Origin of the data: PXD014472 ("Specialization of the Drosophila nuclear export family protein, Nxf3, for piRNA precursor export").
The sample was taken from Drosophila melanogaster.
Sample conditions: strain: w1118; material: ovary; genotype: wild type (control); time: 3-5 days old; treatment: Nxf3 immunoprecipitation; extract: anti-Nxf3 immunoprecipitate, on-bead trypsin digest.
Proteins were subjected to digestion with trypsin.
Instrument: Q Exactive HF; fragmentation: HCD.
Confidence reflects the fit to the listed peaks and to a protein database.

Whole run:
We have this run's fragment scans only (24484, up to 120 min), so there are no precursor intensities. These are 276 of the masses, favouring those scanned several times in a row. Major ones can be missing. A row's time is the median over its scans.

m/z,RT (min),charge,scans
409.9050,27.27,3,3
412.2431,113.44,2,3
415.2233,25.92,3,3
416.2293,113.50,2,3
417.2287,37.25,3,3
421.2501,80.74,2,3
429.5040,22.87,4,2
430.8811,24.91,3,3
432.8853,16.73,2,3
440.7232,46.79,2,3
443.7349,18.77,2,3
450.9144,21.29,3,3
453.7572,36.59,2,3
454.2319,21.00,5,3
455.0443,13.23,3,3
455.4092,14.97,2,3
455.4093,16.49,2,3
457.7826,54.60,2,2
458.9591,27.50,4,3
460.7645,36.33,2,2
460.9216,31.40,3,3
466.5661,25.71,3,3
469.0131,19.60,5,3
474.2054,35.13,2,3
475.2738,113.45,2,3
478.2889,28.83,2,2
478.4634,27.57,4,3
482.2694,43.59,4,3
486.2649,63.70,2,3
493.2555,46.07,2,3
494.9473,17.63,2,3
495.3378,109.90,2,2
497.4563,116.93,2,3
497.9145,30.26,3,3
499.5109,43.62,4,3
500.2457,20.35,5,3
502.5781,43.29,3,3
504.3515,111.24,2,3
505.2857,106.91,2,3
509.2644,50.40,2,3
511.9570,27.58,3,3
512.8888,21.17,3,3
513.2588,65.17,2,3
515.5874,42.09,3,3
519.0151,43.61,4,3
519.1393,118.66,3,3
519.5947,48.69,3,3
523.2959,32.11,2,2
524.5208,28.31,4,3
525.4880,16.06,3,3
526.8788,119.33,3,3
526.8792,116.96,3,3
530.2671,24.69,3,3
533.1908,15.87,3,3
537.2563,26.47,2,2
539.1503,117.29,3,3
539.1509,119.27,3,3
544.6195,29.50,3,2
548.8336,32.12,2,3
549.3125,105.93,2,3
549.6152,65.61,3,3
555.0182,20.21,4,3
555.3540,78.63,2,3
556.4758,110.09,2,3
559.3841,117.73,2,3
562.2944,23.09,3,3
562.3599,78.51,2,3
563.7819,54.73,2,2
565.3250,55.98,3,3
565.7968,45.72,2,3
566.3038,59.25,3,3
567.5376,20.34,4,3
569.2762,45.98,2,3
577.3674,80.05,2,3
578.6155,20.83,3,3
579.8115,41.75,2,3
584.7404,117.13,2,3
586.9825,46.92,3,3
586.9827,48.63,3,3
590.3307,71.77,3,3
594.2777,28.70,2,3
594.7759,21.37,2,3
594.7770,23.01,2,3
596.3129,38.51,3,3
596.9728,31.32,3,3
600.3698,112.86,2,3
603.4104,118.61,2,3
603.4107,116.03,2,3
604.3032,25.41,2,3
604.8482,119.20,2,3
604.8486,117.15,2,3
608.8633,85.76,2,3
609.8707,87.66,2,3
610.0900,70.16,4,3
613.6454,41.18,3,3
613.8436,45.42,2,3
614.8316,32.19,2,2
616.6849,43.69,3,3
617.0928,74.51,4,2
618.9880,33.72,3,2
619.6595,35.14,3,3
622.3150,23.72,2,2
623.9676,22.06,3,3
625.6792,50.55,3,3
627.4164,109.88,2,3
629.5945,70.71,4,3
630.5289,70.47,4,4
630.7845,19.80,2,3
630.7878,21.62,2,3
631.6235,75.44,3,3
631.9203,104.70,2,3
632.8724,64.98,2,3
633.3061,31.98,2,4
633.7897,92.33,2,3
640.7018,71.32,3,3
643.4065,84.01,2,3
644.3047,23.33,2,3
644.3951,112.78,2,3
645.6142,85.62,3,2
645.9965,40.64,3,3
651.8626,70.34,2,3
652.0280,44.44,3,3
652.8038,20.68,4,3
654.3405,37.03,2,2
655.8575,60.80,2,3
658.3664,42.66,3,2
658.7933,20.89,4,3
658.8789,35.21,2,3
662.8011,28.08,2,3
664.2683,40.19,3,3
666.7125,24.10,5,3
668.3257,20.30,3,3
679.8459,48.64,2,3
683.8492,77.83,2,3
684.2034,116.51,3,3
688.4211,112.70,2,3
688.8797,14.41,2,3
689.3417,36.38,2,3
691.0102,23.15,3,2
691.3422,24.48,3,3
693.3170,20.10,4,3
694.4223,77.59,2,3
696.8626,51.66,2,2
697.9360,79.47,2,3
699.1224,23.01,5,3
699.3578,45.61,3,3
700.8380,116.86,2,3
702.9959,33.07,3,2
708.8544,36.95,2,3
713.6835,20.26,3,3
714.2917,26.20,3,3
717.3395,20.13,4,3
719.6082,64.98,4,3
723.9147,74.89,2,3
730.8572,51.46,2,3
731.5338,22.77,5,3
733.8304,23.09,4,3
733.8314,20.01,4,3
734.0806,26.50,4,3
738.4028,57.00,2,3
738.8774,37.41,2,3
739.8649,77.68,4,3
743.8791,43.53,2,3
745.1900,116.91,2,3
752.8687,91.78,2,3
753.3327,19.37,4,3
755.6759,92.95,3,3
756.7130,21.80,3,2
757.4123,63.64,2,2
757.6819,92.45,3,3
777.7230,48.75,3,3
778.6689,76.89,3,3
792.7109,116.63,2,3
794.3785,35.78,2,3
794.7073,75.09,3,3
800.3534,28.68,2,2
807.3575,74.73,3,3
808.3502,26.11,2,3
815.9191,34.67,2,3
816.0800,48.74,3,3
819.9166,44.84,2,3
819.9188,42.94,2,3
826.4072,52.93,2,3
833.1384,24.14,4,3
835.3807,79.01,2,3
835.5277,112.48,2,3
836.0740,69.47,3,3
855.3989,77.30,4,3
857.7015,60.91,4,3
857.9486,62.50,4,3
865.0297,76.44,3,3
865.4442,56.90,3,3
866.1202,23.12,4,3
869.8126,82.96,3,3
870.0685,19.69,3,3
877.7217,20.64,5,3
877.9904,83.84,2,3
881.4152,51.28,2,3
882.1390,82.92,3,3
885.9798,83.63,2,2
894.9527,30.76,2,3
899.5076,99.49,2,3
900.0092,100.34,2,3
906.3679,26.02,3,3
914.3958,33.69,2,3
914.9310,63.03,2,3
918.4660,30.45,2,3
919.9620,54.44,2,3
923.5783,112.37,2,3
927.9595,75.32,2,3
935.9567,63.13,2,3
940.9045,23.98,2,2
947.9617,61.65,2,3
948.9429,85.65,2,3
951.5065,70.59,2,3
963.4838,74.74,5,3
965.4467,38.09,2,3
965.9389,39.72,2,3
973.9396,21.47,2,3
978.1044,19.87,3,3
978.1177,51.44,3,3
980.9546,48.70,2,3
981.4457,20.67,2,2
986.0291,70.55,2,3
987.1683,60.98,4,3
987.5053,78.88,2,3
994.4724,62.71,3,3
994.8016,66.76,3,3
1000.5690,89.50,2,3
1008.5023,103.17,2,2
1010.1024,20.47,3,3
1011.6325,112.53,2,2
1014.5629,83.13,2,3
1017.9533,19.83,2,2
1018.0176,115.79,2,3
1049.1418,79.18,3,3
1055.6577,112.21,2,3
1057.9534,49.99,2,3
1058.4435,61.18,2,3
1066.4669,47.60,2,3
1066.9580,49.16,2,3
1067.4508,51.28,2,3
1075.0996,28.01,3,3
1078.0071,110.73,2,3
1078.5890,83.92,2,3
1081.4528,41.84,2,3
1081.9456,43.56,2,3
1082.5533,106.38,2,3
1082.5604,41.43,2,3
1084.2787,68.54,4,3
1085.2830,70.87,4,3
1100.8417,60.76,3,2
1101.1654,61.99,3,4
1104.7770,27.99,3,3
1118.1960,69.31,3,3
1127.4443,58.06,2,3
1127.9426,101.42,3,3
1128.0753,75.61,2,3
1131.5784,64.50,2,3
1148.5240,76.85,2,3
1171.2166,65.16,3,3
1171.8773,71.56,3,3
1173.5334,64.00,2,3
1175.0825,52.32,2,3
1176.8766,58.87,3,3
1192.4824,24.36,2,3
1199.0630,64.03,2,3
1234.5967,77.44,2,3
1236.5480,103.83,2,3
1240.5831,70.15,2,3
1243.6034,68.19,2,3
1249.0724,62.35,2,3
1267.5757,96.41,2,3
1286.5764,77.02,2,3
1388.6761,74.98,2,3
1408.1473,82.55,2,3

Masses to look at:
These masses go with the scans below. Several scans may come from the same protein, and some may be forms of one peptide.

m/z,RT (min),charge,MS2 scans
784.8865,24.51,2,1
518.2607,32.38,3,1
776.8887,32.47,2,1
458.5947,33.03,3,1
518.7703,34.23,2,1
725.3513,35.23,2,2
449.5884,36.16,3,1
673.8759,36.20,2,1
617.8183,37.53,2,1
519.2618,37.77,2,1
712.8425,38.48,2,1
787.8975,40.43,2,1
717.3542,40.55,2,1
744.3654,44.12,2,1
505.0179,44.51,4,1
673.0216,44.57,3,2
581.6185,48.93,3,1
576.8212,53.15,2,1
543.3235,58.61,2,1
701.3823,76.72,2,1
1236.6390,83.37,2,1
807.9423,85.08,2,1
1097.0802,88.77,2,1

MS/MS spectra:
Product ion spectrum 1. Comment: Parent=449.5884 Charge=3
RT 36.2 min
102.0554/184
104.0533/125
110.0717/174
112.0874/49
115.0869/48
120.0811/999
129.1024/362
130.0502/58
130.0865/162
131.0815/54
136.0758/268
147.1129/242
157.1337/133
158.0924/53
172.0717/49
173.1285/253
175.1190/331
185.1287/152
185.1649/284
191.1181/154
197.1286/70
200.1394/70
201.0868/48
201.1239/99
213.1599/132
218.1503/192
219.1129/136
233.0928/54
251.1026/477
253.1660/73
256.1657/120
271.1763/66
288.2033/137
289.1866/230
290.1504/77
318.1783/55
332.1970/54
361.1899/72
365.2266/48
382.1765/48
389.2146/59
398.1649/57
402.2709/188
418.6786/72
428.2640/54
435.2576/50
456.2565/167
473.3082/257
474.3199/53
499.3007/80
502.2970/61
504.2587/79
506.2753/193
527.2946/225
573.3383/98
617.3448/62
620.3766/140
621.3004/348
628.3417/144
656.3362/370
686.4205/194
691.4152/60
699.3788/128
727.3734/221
Interpreted peaks: y1 +K 147.1129 | y2 +A 218.1503 | y3 +A 289.1866 | y4 +I 402.2709 | y5 +A 473.3082 | y6 +F 620.3766 | y7 +A 691.4152 | b4 456.2565 | b5 +A 527.2946 | b6 +E 656.3362 | b7 +A 727.3734 | y1-H2O 129.1024 | y1-NH3 130.0865 | y2-H2O 200.1394 | y2-NH3 201.1239 | y3-H2O 271.1763 | b2-NH3 253.1660 | a4 428.2640 | a5 499.3007 | a6 628.3417 | a7 699.3788 | internal AIA 256.1657 | internal AFA 290.1504 | internal FAI 332.1970 | Imm-E 102.0554 | Imm-R-NH3 112.0874 | Imm-F 120.0811
Suggested sequence: IRGEAEAFAIAAK
Conf.: 99%
From: Flotillin-1 (Flo1, O61491)

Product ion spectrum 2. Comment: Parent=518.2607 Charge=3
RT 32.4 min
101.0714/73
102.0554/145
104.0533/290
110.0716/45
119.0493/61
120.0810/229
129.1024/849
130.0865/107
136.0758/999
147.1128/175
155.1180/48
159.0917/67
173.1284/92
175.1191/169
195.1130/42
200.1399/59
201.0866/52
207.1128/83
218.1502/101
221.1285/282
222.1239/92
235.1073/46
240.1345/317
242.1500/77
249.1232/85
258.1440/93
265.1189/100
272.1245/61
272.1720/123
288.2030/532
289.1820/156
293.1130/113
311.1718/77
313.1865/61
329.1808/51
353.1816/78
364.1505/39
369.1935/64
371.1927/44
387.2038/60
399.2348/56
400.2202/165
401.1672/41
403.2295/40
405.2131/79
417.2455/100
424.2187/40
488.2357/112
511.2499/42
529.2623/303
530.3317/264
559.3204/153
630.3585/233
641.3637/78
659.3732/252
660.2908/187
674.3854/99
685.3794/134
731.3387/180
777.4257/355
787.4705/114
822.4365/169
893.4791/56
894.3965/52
Interpreted peaks: y1 +K 147.1128 | y2 +A 218.1502 | y4 +QA 417.2455 | y5 +L 530.3317 | y6 +E 659.3732 | y7 +Y 822.4365 | y8 +A 893.4791 | b2 +KA 200.1399 | b3 +E 329.1808 | b4 +A 400.2202 | b5 +E 529.2623 | b7 +MA 731.3387 | b8 +Y 894.3965 | y1-H2O 129.1024 | y1-NH3 130.0865 | y4-H2O 399.2348 | y6-H2O 641.3637 | b3-H2O 311.1718 | b5-H2O 511.2499 | internal AE 201.0866 | internal AY-CO 207.1128 | internal AY 235.1073 | internal LQ 242.1500 | internal YE-CO 265.1189 | internal AEA 272.1245 | internal YE 293.1130 | internal LQA 313.1865 | internal ELQ-H2O 353.1816 | internal AYE 364.1505 | internal ELQ 371.1927 | internal AEAE 401.1672 | Imm-Q 101.0714 | Imm-E 102.0554 | Imm-M 104.0533 | Imm-Y 136.0758
Suggested sequence: KAEAEMAYELQAAK
Conf.: 99%
From: Flotillin-1 (Flo1, O61491)

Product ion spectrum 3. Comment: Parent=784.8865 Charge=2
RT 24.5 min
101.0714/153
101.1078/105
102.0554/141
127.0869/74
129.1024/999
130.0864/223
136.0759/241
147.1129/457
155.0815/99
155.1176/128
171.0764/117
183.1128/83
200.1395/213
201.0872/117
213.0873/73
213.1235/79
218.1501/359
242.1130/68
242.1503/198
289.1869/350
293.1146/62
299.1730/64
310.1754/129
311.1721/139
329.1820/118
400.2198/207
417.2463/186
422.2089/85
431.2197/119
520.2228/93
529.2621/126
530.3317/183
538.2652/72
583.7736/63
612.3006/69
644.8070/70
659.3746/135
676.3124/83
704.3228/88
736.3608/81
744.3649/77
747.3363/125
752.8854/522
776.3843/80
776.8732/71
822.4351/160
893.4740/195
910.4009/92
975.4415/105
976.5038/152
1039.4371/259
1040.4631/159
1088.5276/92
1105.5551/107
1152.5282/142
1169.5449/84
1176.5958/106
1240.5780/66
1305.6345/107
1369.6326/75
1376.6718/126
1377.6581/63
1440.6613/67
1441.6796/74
Compared with scan 2, this peptide measures about 16.00 Da heavier. Shared peaks include that scan's b5, y1, y2, y4, y5, y6, y7 and y8. Moved by the same mass: scan 2's b7 to 747.3363, b8 to 910.4009.
Interpreted peaks: y1 +K 147.1129 | y2 +A 218.1501 | y3 +A 289.1869 | y4 +Q 417.2463 | y5 +L 530.3317 | y6 +E 659.3746 | y7 +Y 822.4351 | y8 +A 893.4740 | y10 +EM[Oxidation] 1169.5449 | y11 +A 1240.5780 | y12 +E 1369.6326 | y13 +A 1440.6613 | b2 +KA 200.1395 | b3 +E 329.1820 | b4 +A 400.2198 | b5 +E 529.2621 | b7 +M[Oxidation]A 747.3363 | b8 +Y 910.4009 | b9 +E 1039.4371 | b9++ 520.2228 | b10 +L 1152.5282 | b12++ +QA 676.3124 | y1-H2O 129.1024 | y1-NH3 130.0864 | y9-CH4SO 976.5038 | y10-CH4SO 1105.5551 | y11-CH4SO 1176.5958 | y12-CH4SO 1305.6345 | y13-CH4SO 1376.6718 | b2-NH3 183.1128 | b3-H2O 311.1721 | b6-CH4SO 612.3006 | b9-CH4SO 975.4415 | b10-CH4SO 1088.5276 | a1 101.1078 | precursor-CH4SO++ 752.8854 | internal AE 201.0872 | internal LQ 242.1503 | internal YE 293.1146 | Imm-Q 101.0714 | Imm-E 102.0554 | Imm-Y 136.0759
Suggested sequence: KAEAEM[Oxidation]AYELQAAK
Conf.: 99%
From: Flotillin-1 (Flo1, O61491)

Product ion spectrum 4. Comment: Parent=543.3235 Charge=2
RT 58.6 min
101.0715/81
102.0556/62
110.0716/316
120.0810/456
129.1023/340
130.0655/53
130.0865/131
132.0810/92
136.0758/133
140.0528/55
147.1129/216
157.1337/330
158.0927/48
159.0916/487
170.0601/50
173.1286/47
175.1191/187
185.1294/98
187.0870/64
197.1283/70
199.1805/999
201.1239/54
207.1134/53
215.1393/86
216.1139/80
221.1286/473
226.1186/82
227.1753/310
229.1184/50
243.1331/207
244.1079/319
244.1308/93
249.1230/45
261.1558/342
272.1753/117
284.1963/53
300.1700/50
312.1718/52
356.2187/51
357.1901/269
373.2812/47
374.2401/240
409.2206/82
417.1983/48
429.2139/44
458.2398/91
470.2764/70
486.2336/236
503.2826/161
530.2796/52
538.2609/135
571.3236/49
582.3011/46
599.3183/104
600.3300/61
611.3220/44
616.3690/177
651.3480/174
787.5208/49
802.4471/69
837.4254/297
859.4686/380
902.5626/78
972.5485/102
Interpreted peaks: y1 +K 147.1129 | y2 +N 261.1558 | y3 +I 374.2401 | y4 +E 503.2826 | y5 +L 616.3690 | y6 +W 802.4471 | y7 +G 859.4686 | y8 +L 972.5485 | b2 +IL 227.1753 | b3 +G 284.1963 | b4 +W 470.2764 | y1-H2O 129.1023 | y1-NH3 130.0865 | y2-NH3 244.1308 | y5-NH3++ 300.1700 | a2 199.1805 | internal LEI 356.2187 | internal LGW 357.1901 | internal WLE 429.2139 | internal GWLE 486.2336 | Imm-E 102.0556 | Imm-W 159.0916
Suggested sequence: ILGWLEINK
Conf.: 99%
From: Meiosis regulator and mRNA stability factor 1, isoform D (Marf1, Q7KWG9)
Probably mixed in: TFWIESFR [z=2] - y1 175.1191 | b2 249.1230 | y3 409.2206 | y4 538.2609 | y5 651.3480 | y6 837.4254

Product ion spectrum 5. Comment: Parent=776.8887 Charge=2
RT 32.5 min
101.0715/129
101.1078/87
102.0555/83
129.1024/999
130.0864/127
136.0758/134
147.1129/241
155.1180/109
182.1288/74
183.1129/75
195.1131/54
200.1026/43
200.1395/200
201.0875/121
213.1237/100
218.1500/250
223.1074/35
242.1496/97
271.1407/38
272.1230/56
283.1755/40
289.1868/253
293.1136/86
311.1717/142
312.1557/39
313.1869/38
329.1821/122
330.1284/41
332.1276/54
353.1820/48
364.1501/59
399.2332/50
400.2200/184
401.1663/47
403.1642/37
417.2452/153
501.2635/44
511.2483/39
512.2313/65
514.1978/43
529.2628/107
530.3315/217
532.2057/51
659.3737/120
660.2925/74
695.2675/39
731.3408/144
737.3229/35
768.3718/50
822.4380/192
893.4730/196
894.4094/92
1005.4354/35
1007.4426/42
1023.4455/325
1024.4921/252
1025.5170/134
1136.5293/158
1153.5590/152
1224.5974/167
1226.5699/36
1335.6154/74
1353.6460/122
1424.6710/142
The same neutral mass as scan 2, in a different charge state and at about the same time. Shared peaks include scan 2's b8, y1, y2, y4, y5, y6, y7 and y8.
Interpreted peaks: y1 +K 147.1129 | y2 +A 218.1500 | y3 +A 289.1868 | y4 +Q 417.2452 | y5 +L 530.3315 | y6 +E 659.3737 | y7 +Y 822.4380 | y8 +A 893.4730 | y10 +EM 1153.5590 | y11 +A 1224.5974 | y12 +E 1353.6460 | y13 +A 1424.6710 | b2 +KA 200.1395 | b3 +E 329.1821 | b4 +A 400.2200 | b5 +E 529.2628 | b7 +MA 731.3408 | b8 +Y 894.4094 | b9 +E 1023.4455 | b9++ 512.2313 | b10 +L 1136.5293 | b12 +QA 1335.6154 | y1-H2O 129.1024 | y1-NH3 130.0864 | y4-H2O 399.2332 | b2-H2O 182.1288 | b2-NH3 183.1129 | b3-H2O 311.1717 | b3-NH3 312.1557 | b5-H2O 511.2483 | b9-H2O 1005.4354 | a1 101.1078 | a5 501.2635 | precursor-NH3++ 768.3718 | internal QA 200.1026 | internal AE 201.0875 | internal LQ 242.1496 | internal QAA 271.1407 | internal AEA 272.1230 | internal YE 293.1136 | internal LQA 313.1869 | internal EAE 330.1284 | internal AEM 332.1276 | internal AYE 364.1501 | internal AEAE 401.1663 | internal AEMA 403.1642 | Imm-Q 101.0715 | Imm-E 102.0555 | Imm-Y 136.0758
Suggested sequence: KAEAEMAYELQAAK
Conf.: 99%
From: Flotillin-1 (Flo1, O61491)

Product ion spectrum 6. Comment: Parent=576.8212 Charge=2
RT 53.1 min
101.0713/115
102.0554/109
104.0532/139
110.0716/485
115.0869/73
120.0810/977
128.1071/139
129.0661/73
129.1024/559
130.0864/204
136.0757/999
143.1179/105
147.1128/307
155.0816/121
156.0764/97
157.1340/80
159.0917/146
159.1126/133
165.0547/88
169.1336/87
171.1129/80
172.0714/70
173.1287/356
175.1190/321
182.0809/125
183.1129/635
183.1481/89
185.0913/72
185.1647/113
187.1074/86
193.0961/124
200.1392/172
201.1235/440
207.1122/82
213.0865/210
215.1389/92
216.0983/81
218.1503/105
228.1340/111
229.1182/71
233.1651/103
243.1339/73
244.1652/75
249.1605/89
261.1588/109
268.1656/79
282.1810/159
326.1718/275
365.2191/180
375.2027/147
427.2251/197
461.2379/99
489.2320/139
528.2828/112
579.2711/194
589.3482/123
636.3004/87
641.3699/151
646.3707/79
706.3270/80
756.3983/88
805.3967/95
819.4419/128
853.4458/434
Interpreted peaks: y1 +K 147.1128 | y2 +A 218.1503 | y3 +F 365.2191 | y4 +Y 528.2828 | y5 +L 641.3699 | y6 +D 756.3983 | y7 +P 853.4458 | y7++ 427.2251 | b2 +VT 201.1235 | y1-H2O 129.1024 | y1-NH3 130.0864 | y2-H2O 200.1392 | b2-H2O 183.1129 | b3-H2O 282.1810 | a2 173.1287 | internal PD-CO 185.0913 | internal PD 213.0865 | internal DL 229.1182 | internal PDL 326.1718 | internal PDLY 489.2320 | internal PDLYF 636.3004 | Imm-F 120.0810 | Imm-Y 136.0757
Suggested sequence: VTVPDLYFAK
Conf.: 99%
From: Meiosis regulator and mRNA stability factor 1, isoform D (Marf1, Q7KWG9)

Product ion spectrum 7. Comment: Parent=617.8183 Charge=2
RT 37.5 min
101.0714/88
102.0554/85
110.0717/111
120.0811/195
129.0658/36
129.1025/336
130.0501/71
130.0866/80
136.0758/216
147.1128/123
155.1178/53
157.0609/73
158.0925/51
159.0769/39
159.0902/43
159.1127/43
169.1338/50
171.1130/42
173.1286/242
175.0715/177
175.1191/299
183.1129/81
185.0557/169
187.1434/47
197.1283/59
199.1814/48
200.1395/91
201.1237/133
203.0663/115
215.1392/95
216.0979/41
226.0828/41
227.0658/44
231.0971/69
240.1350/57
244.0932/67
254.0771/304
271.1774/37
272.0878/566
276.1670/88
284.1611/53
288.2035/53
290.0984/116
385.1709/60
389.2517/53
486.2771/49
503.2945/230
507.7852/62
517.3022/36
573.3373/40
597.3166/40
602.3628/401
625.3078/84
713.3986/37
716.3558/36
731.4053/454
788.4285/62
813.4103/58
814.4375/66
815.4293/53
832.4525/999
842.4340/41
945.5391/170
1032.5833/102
Interpreted peaks: y1 +R 175.1191 | y2 +L 288.2035 | y3 +T 389.2517 | y4 +N 503.2945 | y5 +V 602.3628 | y6 +E 731.4053 | y7 +T 832.4525 | y8 +L 945.5391 | b2 +DS 203.0663 | b3 +S 290.0984 | y1-NH3 158.0925 | y2-NH3 271.1774 | y6-H2O 713.3986 | y7-H2O 814.4375 | y7-NH3 815.4293 | y9-H2O++ 507.7852 | b2-H2O 185.0557 | b3-H2O 272.0878 | b4-H2O 385.1709 | a2 175.0715 | internal SL-CO 173.1286 | internal SL-H2O 183.1129 | internal LT-CO 187.1434 | internal LT-H2O 197.1283 | internal SL 201.1237 | internal LT 215.1392 | internal NT 216.0979 | internal TE 231.0971 | Imm-E 102.0554
Suggested sequence: DSSLTEVNTLR
Conf.: 99%
From: Meiosis regulator and mRNA stability factor 1, isoform D (Marf1, Q7KWG9)

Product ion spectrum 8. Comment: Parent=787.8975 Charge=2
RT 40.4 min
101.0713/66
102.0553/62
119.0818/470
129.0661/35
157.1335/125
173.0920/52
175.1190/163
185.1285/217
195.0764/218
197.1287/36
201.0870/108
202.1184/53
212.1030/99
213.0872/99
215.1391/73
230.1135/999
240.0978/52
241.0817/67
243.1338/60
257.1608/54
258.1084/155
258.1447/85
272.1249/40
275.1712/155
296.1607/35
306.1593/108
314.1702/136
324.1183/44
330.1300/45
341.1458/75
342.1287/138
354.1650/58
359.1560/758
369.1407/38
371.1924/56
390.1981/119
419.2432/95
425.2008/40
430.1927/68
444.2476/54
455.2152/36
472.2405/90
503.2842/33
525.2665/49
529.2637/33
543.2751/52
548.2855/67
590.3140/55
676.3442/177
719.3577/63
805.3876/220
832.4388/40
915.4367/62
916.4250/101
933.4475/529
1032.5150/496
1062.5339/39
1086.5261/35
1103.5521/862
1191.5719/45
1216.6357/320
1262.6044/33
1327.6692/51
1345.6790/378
Interpreted peaks: y1 +R 175.1190 | y2 +M 306.1593 | y3 +I 419.2432 | y4 +E 548.2855 | y5 +Q 676.3442 | y6 +E 805.3876 | y7 +Q 933.4475 | y8 +V 1032.5150 | y9 +A 1103.5521 | y10 +I 1216.6357 | y11 +E 1345.6790 | b2 +TQ 230.1135 | b3 +E 359.1560 | b4 +I 472.2405 | b5 +A 543.2751 | y7-H2O 915.4367 | y7-NH3 916.4250 | y9-NH3 1086.5261 | y11-H2O 1327.6692 | b2-H2O 212.1030 | b2-NH3 213.0872 | b3-H2O 341.1458 | b3-NH3 342.1287 | b4-NH3 455.2152 | b5-H2O 525.2665 | a2 202.1184 | a4 444.2476 | internal IA-CO 157.1335 | internal IA 185.1285 | internal EI-CO 215.1391 | internal QE-H2O 240.0978 | internal EI 243.1338 | internal QE 258.1084 | internal EIA-H2O 296.1607 | internal EIA 314.1702 | internal QEI 371.1924 | Imm-Q 101.0713 | Imm-E 102.0553
Suggested sequence: TQEIAVQEQEIMR
Conf.: 99%
From: Flotillin-1 (Flo1, O61491)

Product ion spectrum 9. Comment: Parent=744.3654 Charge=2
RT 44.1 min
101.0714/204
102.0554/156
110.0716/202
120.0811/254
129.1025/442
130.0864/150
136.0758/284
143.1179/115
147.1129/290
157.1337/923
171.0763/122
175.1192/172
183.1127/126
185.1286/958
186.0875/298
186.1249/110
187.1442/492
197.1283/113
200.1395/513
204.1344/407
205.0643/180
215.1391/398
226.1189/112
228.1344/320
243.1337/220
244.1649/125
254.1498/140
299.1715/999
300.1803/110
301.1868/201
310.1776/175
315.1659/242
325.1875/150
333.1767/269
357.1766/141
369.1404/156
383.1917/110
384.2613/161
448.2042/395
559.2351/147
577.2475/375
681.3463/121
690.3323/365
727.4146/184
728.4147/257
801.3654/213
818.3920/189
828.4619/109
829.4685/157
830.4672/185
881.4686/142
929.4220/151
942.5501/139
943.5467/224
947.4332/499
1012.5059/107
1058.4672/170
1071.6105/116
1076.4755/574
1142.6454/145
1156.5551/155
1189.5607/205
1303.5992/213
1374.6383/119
Interpreted peaks: y1 +K 147.1129 | y2 +Y 310.1776 | y5 +EEI 681.3463 | y7 +TV 881.4686 | y8 +M 1012.5059 | y10 +GS 1156.5551 | y11 +M[Oxidation] 1303.5992 | b2 +AI 185.1286 | y1-H2O 129.1025 | y1-NH3 130.0864 | b4-CH4SO 325.1875 | a2 157.1337 | Imm-E 102.0554 | Imm-Y 136.0758
Suggested sequence: AIM[Oxidation]GSMTVEEIYK
Conf.: 98%
From: Flotillin-1 (Flo1, O61491)

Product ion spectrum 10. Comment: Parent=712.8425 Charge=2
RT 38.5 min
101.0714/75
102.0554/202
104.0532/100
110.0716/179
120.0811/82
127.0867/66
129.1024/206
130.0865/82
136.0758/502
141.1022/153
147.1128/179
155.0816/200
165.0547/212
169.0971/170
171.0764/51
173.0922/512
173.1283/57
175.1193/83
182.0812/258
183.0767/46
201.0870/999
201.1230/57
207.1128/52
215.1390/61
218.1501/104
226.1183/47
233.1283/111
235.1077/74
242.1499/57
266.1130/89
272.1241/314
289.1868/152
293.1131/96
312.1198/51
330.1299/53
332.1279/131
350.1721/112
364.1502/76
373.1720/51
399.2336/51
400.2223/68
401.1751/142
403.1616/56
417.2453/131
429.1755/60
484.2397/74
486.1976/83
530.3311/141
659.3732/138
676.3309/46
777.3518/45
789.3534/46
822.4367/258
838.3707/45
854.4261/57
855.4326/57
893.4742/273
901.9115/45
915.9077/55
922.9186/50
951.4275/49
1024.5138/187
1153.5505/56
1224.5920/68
Compared with scan 2, the neutral mass is about 128.09 Da lighter. The peaks in common include scan 2's y1, y2, y4, y5, y6, y7 and y8. Moved by the same mass: that scan's b3 to 201.0870 (b2 here), b4 to 272.1241 (b3 here).
Interpreted peaks: y1 +K 147.1128 | y2 +A 218.1501 | y3 +A 289.1868 | y4 +Q 417.2453 | y5 +L 530.3311 | y6 +E 659.3732 | y7 +Y 822.4367 | y8 +A 893.4742 | y9 +M 1024.5138 | y10 +E 1153.5505 | y11 +A 1224.5920 | b2 +AE 201.0870 | b3 +A 272.1241 | y1-H2O 129.1024 | y1-NH3 130.0865 | y2-NH3 201.1230 | y4-H2O 399.2336 | y4-NH3 400.2223 | b2-H2O 183.0767 | a2 173.0922 | internal AY-CO 207.1128 | internal AY 235.1077 | internal LQ 242.1499 | internal YE 293.1131 | internal EAE-H2O 312.1198 | internal EAE 330.1299 | internal AEM 332.1279 | internal AYE 364.1502 | internal AEMA 403.1616 | Imm-Q 101.0714 | Imm-E 102.0554 | Imm-M 104.0532 | Imm-Y 136.0758
Suggested sequence: AEAEMAYELQAAK
Conf.: 99%
From: Flotillin-1 (Flo1, O61491)

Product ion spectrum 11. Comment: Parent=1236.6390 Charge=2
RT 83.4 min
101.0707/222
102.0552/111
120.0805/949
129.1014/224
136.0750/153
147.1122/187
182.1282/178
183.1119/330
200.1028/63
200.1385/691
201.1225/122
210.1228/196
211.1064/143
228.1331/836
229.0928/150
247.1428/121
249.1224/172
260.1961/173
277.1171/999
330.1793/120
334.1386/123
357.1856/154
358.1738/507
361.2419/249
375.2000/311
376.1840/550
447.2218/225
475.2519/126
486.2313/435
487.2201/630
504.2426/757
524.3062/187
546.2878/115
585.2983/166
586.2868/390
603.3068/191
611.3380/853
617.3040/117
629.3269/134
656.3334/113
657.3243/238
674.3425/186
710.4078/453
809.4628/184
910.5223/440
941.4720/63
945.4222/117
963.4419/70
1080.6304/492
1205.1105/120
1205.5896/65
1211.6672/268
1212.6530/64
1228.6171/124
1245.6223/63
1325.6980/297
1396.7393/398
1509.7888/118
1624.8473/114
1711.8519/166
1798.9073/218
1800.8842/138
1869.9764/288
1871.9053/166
Interpreted peaks: y1 +K 147.1122 | y2 +I 260.1961 | y3 +T 361.2419 | y4 +Y 524.3062 | y5 +S 611.3380 | y6 +V 710.4078 | y7 +V 809.4628 | y8 +T 910.5223 | y10 +GI 1080.6304 | y11 +M 1211.6672 | y12 +N 1325.6980 | y13 +A 1396.7393 | y15 +DL 1624.8473 | y17 +SS 1798.9073 | y18 +A 1869.9764 | b2 +QV 228.1331 | b3 +F 375.2000 | b4 +E 504.2426 | b5 +V 603.3068 | b6 +A 674.3425 | b9 +SSD 963.4419 | y1-H2O 129.1014 | b2-H2O 210.1228 | b2-NH3 211.1064 | b3-H2O 357.1856 | b3-NH3 358.1738 | b4-H2O 486.2313 | b4-NH3 487.2201 | b5-H2O 585.2983 | b5-NH3 586.2868 | b6-H2O 656.3334 | b6-NH3 657.3243 | b9-H2O 945.4222 | a1 101.0707 | a2 200.1385 | internal TV-H2O 183.1119 | internal TV 201.1225 | internal VF 247.1428 | internal FE-CO 249.1224 | internal FE 277.1171 | internal VFE 376.1840 | internal FEVA 447.2218 | internal VFEV 475.2519 | Imm-E 102.0552 | Imm-F 120.0805 | Imm-Y 136.0750
Suggested sequence: QVFEVASSDLANMGITVVSYTIK
Conf.: 99%
From: Flotillin-1 (Flo1, O61491)

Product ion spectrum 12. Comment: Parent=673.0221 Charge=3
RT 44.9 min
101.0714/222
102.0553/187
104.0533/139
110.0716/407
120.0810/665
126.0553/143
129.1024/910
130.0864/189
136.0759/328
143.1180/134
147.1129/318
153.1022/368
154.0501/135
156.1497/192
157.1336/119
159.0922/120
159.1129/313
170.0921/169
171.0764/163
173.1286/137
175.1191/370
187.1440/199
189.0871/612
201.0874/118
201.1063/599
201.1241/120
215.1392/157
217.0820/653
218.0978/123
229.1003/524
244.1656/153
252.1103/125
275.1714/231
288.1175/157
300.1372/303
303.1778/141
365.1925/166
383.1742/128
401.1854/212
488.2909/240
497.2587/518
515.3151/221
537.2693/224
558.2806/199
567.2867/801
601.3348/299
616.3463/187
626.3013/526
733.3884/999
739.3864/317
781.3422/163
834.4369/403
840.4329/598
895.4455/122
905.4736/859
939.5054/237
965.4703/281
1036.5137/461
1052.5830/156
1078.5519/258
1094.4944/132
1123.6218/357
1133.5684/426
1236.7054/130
Interpreted peaks: y1 +R 175.1191 | y2 +Q 303.1778 | y4 +GH 497.2587 | y5 +E 626.3013 | y6 +L 739.3864 | y7 +T 840.4329 | y8 +V 939.5054 | y9 +L 1052.5830 | y10 +A 1123.6218 | y11 +I 1236.7054 | b2 +SE 217.0820 | b3 +A 288.1175 | b7 781.3422 | b9 +IA 965.4703 | b10 +L 1078.5519 | a2 189.0871 | internal INH 365.1925 | Imm-Q 101.0714 | Imm-E 102.0553 | Imm-H 110.0716
Suggested sequence: SEAEINHIALVTLEGHQR
Conf.: 99%
From: Flotillin-1 (Flo1, O61491)

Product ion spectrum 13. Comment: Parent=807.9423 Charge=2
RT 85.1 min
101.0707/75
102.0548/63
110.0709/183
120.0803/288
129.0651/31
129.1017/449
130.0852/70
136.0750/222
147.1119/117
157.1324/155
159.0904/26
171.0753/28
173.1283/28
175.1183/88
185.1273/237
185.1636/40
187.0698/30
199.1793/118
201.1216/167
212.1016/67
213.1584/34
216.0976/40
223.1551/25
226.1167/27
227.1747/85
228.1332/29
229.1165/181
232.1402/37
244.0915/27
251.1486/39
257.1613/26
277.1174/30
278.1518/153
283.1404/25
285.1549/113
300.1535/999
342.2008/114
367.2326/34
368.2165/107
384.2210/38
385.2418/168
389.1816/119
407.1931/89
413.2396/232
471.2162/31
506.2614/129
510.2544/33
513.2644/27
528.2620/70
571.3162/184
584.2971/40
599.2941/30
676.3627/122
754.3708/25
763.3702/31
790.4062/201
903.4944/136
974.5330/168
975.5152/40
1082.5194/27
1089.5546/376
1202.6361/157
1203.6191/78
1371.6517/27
Interpreted peaks: y1 +K 147.1119 | y2 +M 278.1518 | y3 +E 407.1931 | y4 +V 506.2614 | y6 +GL 676.3627 | y7 +N 790.4062 | y8 +I 903.4944 | y9 +A 974.5330 | y10 +D 1089.5546 | y11 +L 1202.6361 | b2 +LA 185.1273 | b3 +D 300.1535 | b4 +L 413.2396 | y1-H2O 129.1017 | y1-NH3 130.0852 | y3-H2O 389.1816 | a2 157.1324 | a4 385.2418 | internal LV-CO 185.1636 | internal AD 187.0698 | internal LL-CO 199.1793 | internal DL-CO 201.1216 | internal LV 213.1584 | internal LL 227.1747 | internal IN 228.1332 | internal DL 229.1165 | internal ING 285.1549 | internal DLL 342.2008 | internal NGLV 384.2210 | Imm-E 102.0548
Suggested sequence: LADLLDAINGLVEMK
Conf.: 99%
From: Meiosis regulator and mRNA stability factor 1, isoform D (Marf1, Q7KWG9)

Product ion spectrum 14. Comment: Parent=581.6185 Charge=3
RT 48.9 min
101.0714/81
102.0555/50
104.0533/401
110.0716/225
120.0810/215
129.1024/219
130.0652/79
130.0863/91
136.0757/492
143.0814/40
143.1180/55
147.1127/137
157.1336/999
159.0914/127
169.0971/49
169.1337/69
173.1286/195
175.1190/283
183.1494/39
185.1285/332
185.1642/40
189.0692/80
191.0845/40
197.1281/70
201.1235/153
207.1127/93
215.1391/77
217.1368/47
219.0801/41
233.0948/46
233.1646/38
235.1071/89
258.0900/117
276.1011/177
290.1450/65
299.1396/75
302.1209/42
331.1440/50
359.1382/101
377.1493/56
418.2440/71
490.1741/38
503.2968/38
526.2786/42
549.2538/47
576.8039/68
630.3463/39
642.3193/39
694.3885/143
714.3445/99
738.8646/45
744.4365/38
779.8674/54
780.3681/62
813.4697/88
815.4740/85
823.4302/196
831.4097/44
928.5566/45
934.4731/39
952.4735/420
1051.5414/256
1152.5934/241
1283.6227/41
Interpreted peaks: y1 +R 175.1190 | y2 +D 290.1450 | y3 +K 418.2440 | y5 +IY 694.3885 | y6 +E 823.4302 | y7 +E 952.4735 | y8 +V 1051.5414 | y8++ 526.2786 | y9 +T 1152.5934 | y9++ 576.8039 | y10 +M 1283.6227 | y10++ 642.3193 | y12++ +GS 714.3445 | y13++ +M 779.8674 | b2 +AI 185.1285 | a2 157.1336 | internal TV-CO 173.1286 | internal MG 189.0692 | internal SM-CO 191.0845 | internal TV 201.1235 | internal SM 219.0801 | internal MT 233.0948 | internal MGS-H2O 258.0900 | internal MGS 276.1011 | internal GSMT 377.1493 | Imm-E 102.0555 | Imm-M 104.0533 | Imm-Y 136.0757 | y13++ M+1 780.3681
Suggested sequence: AIMGSMTVEEIYKDR
Conf.: 99%
From: Flotillin-1 (Flo1, O61491)

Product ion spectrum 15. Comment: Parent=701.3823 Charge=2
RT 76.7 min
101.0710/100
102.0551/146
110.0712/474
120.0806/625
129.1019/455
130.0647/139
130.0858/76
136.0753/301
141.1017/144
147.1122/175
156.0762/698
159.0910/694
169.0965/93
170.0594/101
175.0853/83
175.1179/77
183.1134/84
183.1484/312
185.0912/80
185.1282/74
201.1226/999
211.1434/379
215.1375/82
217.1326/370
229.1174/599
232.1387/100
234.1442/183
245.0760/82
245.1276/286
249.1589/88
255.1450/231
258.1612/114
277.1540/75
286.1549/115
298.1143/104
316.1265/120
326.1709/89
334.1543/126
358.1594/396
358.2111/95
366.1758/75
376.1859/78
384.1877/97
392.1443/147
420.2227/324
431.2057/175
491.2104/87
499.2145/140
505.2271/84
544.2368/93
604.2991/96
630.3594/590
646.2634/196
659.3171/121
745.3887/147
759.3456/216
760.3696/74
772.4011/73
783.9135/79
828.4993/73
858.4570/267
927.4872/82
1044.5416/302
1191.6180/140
Interpreted peaks: y1 +K 147.1122 | y2 +S 234.1442 | y3 +W 420.2227 | y5 +PI 630.3594 | y6 +D 745.3887 | y8 +WI 1044.5416 | y9 +F 1191.6180 | b2 +LP 211.1434 | b3 +F 358.2111 | b6 +WID 772.4011 | y1-H2O 129.1019 | y1-NH3 130.0858 | a2 183.1484 | internal IDP 326.1709 | internal PFW 431.2057 | internal PFWID 659.3171 | Imm-F 120.0806 | Imm-W 159.0910
Suggested sequence: LPFWIDPIWSK
Conf.: 99%
From: Meiosis regulator and mRNA stability factor 1, isoform D (Marf1, Q7KWG9)

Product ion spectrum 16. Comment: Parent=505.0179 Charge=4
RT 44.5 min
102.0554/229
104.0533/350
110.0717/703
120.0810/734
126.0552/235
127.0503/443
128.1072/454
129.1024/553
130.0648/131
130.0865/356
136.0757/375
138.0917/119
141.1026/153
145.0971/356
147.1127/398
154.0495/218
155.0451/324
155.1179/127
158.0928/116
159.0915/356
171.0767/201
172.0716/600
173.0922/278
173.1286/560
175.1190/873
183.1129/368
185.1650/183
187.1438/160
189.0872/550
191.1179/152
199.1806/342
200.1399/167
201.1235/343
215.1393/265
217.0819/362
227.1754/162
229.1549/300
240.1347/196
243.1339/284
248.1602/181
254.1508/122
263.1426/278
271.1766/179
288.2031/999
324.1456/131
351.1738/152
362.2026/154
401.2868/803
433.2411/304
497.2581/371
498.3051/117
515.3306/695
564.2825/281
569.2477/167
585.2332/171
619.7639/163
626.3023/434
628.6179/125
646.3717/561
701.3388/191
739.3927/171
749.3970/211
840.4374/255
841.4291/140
The same neutral mass as scan 12, in a different charge state and at about the same time. Recurring here: scan 12's b2, y1, y4, y5, y6 and y7.
Interpreted peaks: y1 +R 175.1190 | y4 +GHQ 497.2581 | y5 +E 626.3023 | y6 +L 739.3927 | y7 +T 840.4374 | y15++++ 433.2411 | b2 +SE 217.0819 | y1-NH3 158.0928 | a2 189.0872 | Imm-E 102.0554 | Imm-H 110.0717
Suggested sequence: SEAEINHIALVTLEGHQR
Conf.: 90%
From: Flotillin-1 (Flo1, O61491)

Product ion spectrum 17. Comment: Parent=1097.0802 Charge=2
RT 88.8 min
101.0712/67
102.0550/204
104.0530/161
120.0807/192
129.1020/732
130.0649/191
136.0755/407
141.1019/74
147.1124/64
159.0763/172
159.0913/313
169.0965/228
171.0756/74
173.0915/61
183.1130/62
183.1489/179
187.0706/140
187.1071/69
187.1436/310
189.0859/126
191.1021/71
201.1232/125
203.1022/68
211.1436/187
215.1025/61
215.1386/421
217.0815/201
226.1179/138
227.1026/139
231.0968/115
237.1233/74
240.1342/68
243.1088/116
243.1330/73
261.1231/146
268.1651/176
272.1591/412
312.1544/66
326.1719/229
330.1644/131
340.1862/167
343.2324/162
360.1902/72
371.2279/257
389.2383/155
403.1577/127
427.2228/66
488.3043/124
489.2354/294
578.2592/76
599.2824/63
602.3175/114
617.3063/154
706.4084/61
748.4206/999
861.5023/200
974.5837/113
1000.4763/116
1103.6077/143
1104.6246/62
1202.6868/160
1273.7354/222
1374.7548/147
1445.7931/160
Interpreted peaks: y1 +K 147.1124 | y3 +EL 389.2383 | y4 +V 488.3043 | y6 +PY 748.4206 | y7 +L 861.5023 | y8 +L 974.5837 | y10 +VE 1202.6868 | y11 +A 1273.7354 | b2 +TL 215.1386 | b3 +G 272.1591 | b4 +V 371.2279 | y1-H2O 129.1020 | b6-H2O 599.2824 | a2 187.1436 | a4 343.2324 | internal PYV 360.1902 | internal PYVE 489.2354 | internal PYVEL 602.3175 | Imm-E 102.0550 | Imm-M 104.0530 | Imm-Y 136.0755
Suggested sequence: TLGVMDMATAVELLPYVELK
Conf.: 99%
From: Meiosis regulator and mRNA stability factor 1, isoform D (Marf1, Q7KWG9)

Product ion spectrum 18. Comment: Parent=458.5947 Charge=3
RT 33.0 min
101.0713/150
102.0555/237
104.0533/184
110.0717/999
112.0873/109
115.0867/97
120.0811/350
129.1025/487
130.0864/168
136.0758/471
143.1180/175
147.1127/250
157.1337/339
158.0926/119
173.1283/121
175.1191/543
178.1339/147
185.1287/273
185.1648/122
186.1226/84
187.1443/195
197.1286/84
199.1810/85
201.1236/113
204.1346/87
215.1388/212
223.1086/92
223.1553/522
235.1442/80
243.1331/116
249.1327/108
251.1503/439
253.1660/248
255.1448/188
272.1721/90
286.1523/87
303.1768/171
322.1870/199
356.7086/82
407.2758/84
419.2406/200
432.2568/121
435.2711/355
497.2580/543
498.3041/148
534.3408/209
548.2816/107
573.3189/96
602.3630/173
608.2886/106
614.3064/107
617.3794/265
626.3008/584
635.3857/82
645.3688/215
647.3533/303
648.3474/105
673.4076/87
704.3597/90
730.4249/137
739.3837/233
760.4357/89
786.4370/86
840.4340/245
Relative to scan 16, the neutral mass is about 643.28 Da lighter. Recurring here: that scan's y1, y4, y5, y6 and y7.
Interpreted peaks: y1 +R 175.1191 | y2 +Q 303.1768 | y4 +GH 497.2580 | y4++ 249.1327 | y5 +E 626.3008 | y6 +L 739.3837 | y7 +T 840.4340 | b2 +HI 251.1503 | b3 +A 322.1870 | b4 +L 435.2711 | b5 +V 534.3408 | b6 +T 635.3857 | y1-NH3 158.0926 | y2-NH3 286.1523 | y5-H2O 608.2886 | b6-H2O 617.3794 | a2 223.1553 | a4 407.2758 | internal IA-CO 157.1337 | internal VT-CO 173.1283 | internal IA 185.1287 | internal TL-CO 187.1443 | internal TL-H2O 197.1286 | internal VT 201.1236 | internal TL 215.1388 | internal LE 243.1331 | Imm-Q 101.0713 | Imm-E 102.0555 | Imm-H 110.0717 | Imm-R-NH3 112.0873
Suggested sequence: HIALVTLEGHQR
Conf.: 99%
From: Flotillin-1 (Flo1, O61491)

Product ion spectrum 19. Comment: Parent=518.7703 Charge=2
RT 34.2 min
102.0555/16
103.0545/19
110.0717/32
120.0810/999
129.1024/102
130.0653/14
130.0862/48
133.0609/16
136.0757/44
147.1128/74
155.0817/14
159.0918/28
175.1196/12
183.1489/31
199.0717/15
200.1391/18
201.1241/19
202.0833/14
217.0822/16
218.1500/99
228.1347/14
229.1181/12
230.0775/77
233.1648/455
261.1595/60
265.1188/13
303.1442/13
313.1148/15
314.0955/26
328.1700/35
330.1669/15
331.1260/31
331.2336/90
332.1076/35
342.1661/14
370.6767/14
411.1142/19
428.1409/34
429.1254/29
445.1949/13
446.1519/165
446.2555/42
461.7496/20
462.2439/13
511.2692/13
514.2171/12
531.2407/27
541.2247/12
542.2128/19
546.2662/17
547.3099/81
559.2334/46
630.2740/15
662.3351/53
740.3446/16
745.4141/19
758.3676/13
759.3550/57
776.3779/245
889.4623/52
Interpreted peaks: y1 +K 147.1128 | y2 +A 218.1500 | y3 +I 331.2336 | y5 +TD 547.3099 | y6 +D 662.3351 | y7 +N 776.3779 | y8 +L 889.4623 | b2 +FL 261.1595 | y1-H2O 129.1024 | y1-NH3 130.0862 | y2-H2O 200.1391 | y2-NH3 201.1241 | y7-H2O 758.3676 | y7-NH3 759.3550 | a2 233.1648 | internal DT-H2O 199.0717 | internal ND-CO 202.0833 | internal DT 217.0822 | internal LN 228.1347 | internal DI 229.1181 | internal ND 230.0775 | internal NDT-H2O 313.1148 | internal DTD-H2O 314.0955 | internal TDI 330.1669 | internal NDT 331.1260 | internal DTD 332.1076 | internal DTDI 445.1949 | internal NDTD 446.1519 | Imm-F 120.0810
Suggested sequence: FLNDTDIAK
Conf.: 99%
From: Flotillin-1 (Flo1, O61491)

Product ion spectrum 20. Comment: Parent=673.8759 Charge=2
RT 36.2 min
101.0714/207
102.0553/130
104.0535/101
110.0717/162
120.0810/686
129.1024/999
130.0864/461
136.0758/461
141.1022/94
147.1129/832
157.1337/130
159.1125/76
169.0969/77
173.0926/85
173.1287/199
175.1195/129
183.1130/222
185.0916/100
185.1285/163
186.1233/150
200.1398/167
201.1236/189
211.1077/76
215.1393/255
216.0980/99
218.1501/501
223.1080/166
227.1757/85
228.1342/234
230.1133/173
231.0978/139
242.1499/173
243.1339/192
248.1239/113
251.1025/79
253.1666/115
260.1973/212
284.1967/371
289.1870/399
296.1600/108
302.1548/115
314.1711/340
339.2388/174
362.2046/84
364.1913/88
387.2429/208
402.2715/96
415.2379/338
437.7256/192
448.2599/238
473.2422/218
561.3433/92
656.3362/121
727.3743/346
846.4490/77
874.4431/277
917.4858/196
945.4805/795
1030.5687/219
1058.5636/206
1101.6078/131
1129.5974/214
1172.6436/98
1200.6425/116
The same neutral mass as scan 1, at another charge and at about the same time. Shared peaks include that scan's b6, b7, y1, y2, y3 and y4.
Interpreted peaks: y1 +K 147.1129 | y2 +A 218.1501 | y3 +A 289.1870 | y4 +I 402.2715 | b6 656.3362 | b7 +A 727.3743 | b7++ 364.1913 | b8 +F 874.4431 | b8++ 437.7256 | b9 +A 945.4805 | b9++ 473.2422 | b10 +I 1058.5636 | b11 +A 1129.5974 | b12 +A 1200.6425 | y1-H2O 129.1024 | y1-NH3 130.0864 | y2-H2O 200.1398 | y2-NH3 201.1236 | b2-NH3 253.1666 | a8 846.4490 | a9 917.4858 | a10 1030.5687 | a11 1101.6078 | a12 1172.6436 | internal AI-CO 157.1337 | internal AI 185.1285 | Imm-E 102.0553 | Imm-F 120.0810
Suggested sequence: IRGEAEAFAIAAK
Conf.: 99%
From: Flotillin-1 (Flo1, O61491)

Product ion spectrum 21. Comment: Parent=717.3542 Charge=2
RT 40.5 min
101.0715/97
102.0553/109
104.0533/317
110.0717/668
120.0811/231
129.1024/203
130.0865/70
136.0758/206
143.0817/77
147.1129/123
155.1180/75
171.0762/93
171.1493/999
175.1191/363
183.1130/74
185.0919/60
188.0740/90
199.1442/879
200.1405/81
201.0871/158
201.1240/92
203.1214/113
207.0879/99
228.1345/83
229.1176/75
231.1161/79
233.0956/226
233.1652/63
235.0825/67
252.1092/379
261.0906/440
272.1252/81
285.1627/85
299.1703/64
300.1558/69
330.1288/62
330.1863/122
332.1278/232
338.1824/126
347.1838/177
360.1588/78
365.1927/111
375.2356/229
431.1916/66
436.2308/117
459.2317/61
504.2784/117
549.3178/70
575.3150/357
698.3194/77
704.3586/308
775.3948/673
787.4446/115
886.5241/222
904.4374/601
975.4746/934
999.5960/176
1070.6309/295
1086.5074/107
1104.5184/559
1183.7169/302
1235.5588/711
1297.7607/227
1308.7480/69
Interpreted peaks: y1 +R 175.1191 | y3 +SI 375.2356 | y4 +E 504.2784 | y5 +A 575.3150 | y6 +E 704.3586 | y7 +A 775.3948 | y8 +E 904.4374 | y9 +A 975.4746 | y10 +E 1104.5184 | y11 +M 1235.5588 | b2 +VV 199.1442 | b3 +M 330.1863 | b4 +E 459.2317 | y10-H2O 1086.5074 | a2 171.1493 | internal SI-H2O 183.1130 | internal EA 201.0871 | internal SI 201.1240 | internal VM-CO 203.1214 | internal VM 231.1161 | internal ME-CO 233.0956 | internal ME 261.0906 | internal AEA 272.1252 | internal EAE 330.1288 | internal MEA 332.1278 | internal VME 360.1588 | Imm-E 102.0553 | Imm-M 104.0533
Suggested sequence: VVMEAEAEAESIR
Conf.: 99%
From: Flotillin-1 (Flo1, O61491)

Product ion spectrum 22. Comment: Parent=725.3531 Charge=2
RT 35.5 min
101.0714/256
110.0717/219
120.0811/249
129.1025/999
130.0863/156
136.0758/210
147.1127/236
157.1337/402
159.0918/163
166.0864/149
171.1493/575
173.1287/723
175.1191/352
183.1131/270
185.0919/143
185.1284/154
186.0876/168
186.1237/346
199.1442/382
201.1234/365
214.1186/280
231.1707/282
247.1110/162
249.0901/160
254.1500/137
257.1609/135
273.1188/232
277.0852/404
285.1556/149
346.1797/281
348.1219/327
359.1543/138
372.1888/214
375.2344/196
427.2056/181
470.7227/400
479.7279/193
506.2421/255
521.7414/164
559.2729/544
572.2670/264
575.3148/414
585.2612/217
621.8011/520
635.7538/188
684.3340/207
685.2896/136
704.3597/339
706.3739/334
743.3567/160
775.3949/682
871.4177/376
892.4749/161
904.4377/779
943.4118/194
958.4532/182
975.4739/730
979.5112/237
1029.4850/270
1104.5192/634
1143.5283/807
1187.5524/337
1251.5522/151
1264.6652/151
Compared with scan 21, this peptide measures about 16.00 Da heavier. Shared peaks include scan 21's y1, y3, y5, y6, y7, y8, y9 and y10. Shifted by that mass: scan 21's b3 to 346.1797, y11 to 1251.5522.
Interpreted peaks: y1 +R 175.1191 | y3 +SI 375.2344 | y5 +AE 575.3148 | y6 +E 704.3597 | y7 +A 775.3949 | y8 +E 904.4377 | y9 +A 975.4739 | y10 +E 1104.5192 | y11 +M[Oxidation] 1251.5522 | b2 +VV 199.1442 | b3 +M[Oxidation] 346.1797 | y9-NH3 958.4532 | y9-NH3++ 479.7279 | y11-CH4SO 1187.5524 | a2 171.1493 | internal M[Oxidation]EA 348.1219
Suggested sequence: VVM[Oxidation]EAEAEAESIR
Conf.: 99%
From: Flotillin-1 (Flo1, O61491)

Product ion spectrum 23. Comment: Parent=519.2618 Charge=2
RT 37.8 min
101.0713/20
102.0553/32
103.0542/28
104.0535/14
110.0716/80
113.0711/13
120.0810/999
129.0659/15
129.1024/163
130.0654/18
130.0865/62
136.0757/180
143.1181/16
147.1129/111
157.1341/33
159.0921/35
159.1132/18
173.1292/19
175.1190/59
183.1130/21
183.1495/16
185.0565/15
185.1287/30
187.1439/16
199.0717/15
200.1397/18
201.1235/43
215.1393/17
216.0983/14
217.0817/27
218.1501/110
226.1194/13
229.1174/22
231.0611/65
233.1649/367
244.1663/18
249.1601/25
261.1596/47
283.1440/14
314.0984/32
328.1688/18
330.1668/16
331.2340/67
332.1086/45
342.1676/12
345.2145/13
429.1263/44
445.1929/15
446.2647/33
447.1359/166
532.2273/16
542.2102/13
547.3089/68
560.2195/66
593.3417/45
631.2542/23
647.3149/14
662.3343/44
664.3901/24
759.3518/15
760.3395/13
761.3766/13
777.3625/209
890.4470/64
Compared with scan 19, this peptide measures about 0.98 Da heavier. The peaks in common include that scan's b2, y1, y2, y3, y5 and y6. Shifted by that mass: scan 19's y7 to 777.3625, y8 to 890.4470.
Interpreted peaks: y1 +K 147.1129 | y2 +A 218.1501 | y3 +I 331.2340 | y4 +D 446.2647 | y5 +T 547.3089 | y6 +D 662.3343 | y7 +N[Deamidated] 777.3625 | y8 +L 890.4470 | b2 +FL 261.1596 | y1-H2O 129.1024 | y1-NH3 130.0865 | y2-H2O 200.1397 | y2-NH3 201.1235 | y7-H2O 759.3518 | y7-NH3 760.3395 | a2 233.1649 | internal IA-CO 157.1341 | internal IA 185.1287 | internal DT-H2O 199.0717 | internal DT 217.0817 | internal LN[Deamidated] 229.1174 | internal N[Deamidated]D 231.0611 | internal N[Deamidated]DT-H2O 314.0984 | internal TDI 330.1668 | internal N[Deamidated]DT 332.1086 | internal LN[Deamidated]DT 445.1929 | internal N[Deamidated]DTD 447.1359 | Imm-F 120.0810
Suggested sequence: FLN[Deamidated]DTDIAK
Conf.: 99%
From: Flotillin-1 (Flo1, O61491)

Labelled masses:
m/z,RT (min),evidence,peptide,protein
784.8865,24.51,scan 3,KAEAEM[Oxidation]AYELQAAK,Flo1
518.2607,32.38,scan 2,KAEAEMAYELQAAK,Flo1
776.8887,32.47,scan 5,KAEAEMAYELQAAK,Flo1
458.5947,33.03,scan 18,HIALVTLEGHQR,Flo1
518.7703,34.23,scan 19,FLNDTDIAK,Flo1
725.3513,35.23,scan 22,VVM[Oxidation]EAEAEAESIR,Flo1
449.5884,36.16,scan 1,IRGEAEAFAIAAK,Flo1
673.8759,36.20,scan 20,IRGEAEAFAIAAK,Flo1
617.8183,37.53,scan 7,DSSLTEVNTLR,Marf1
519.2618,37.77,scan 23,FLN[Deamidated]DTDIAK,Flo1
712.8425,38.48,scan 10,AEAEMAYELQAAK,Flo1
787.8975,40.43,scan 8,TQEIAVQEQEIMR,Flo1
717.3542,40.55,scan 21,VVMEAEAEAESIR,Flo1
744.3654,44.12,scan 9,AIM[Oxidation]GSMTVEEIYK,Flo1
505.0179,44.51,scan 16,SEAEINHIALVTLEGHQR,Flo1
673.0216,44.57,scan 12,SEAEINHIALVTLEGHQR,Flo1
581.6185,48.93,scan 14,AIMGSMTVEEIYKDR,Flo1
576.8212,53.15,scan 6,VTVPDLYFAK,Marf1
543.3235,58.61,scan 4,ILGWLEINK,Marf1
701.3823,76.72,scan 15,LPFWIDPIWSK,Marf1
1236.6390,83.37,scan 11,QVFEVASSDLANMGITVVSYTIK,Flo1
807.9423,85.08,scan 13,LADLLDAINGLVEMK,Marf1
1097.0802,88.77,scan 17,TLGVMDMATAVELLPYVELK,Marf1

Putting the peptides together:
- Scans 1, 2, 3, 5, 8, 9, 10, 11, 12, 14, 16, 18, 19, 20, 21, 22 and 23: 11 peptides of Flotillin-1 (Flo1, O61491). These scans cover residues 95-127, 133-155, 206-214, 234-247, 265-277 and 308-333 of its 426 residues.
- Scans 4, 6, 7, 13, 15 and 17: 6 peptides of Meiosis regulator and mRNA stability factor 1, isoform D (Marf1, Q7KWG9). These scans cover residues 300-309, 332-342, 516-524, 769-783, 843-862 and 1242-1252 of its 1305 residues.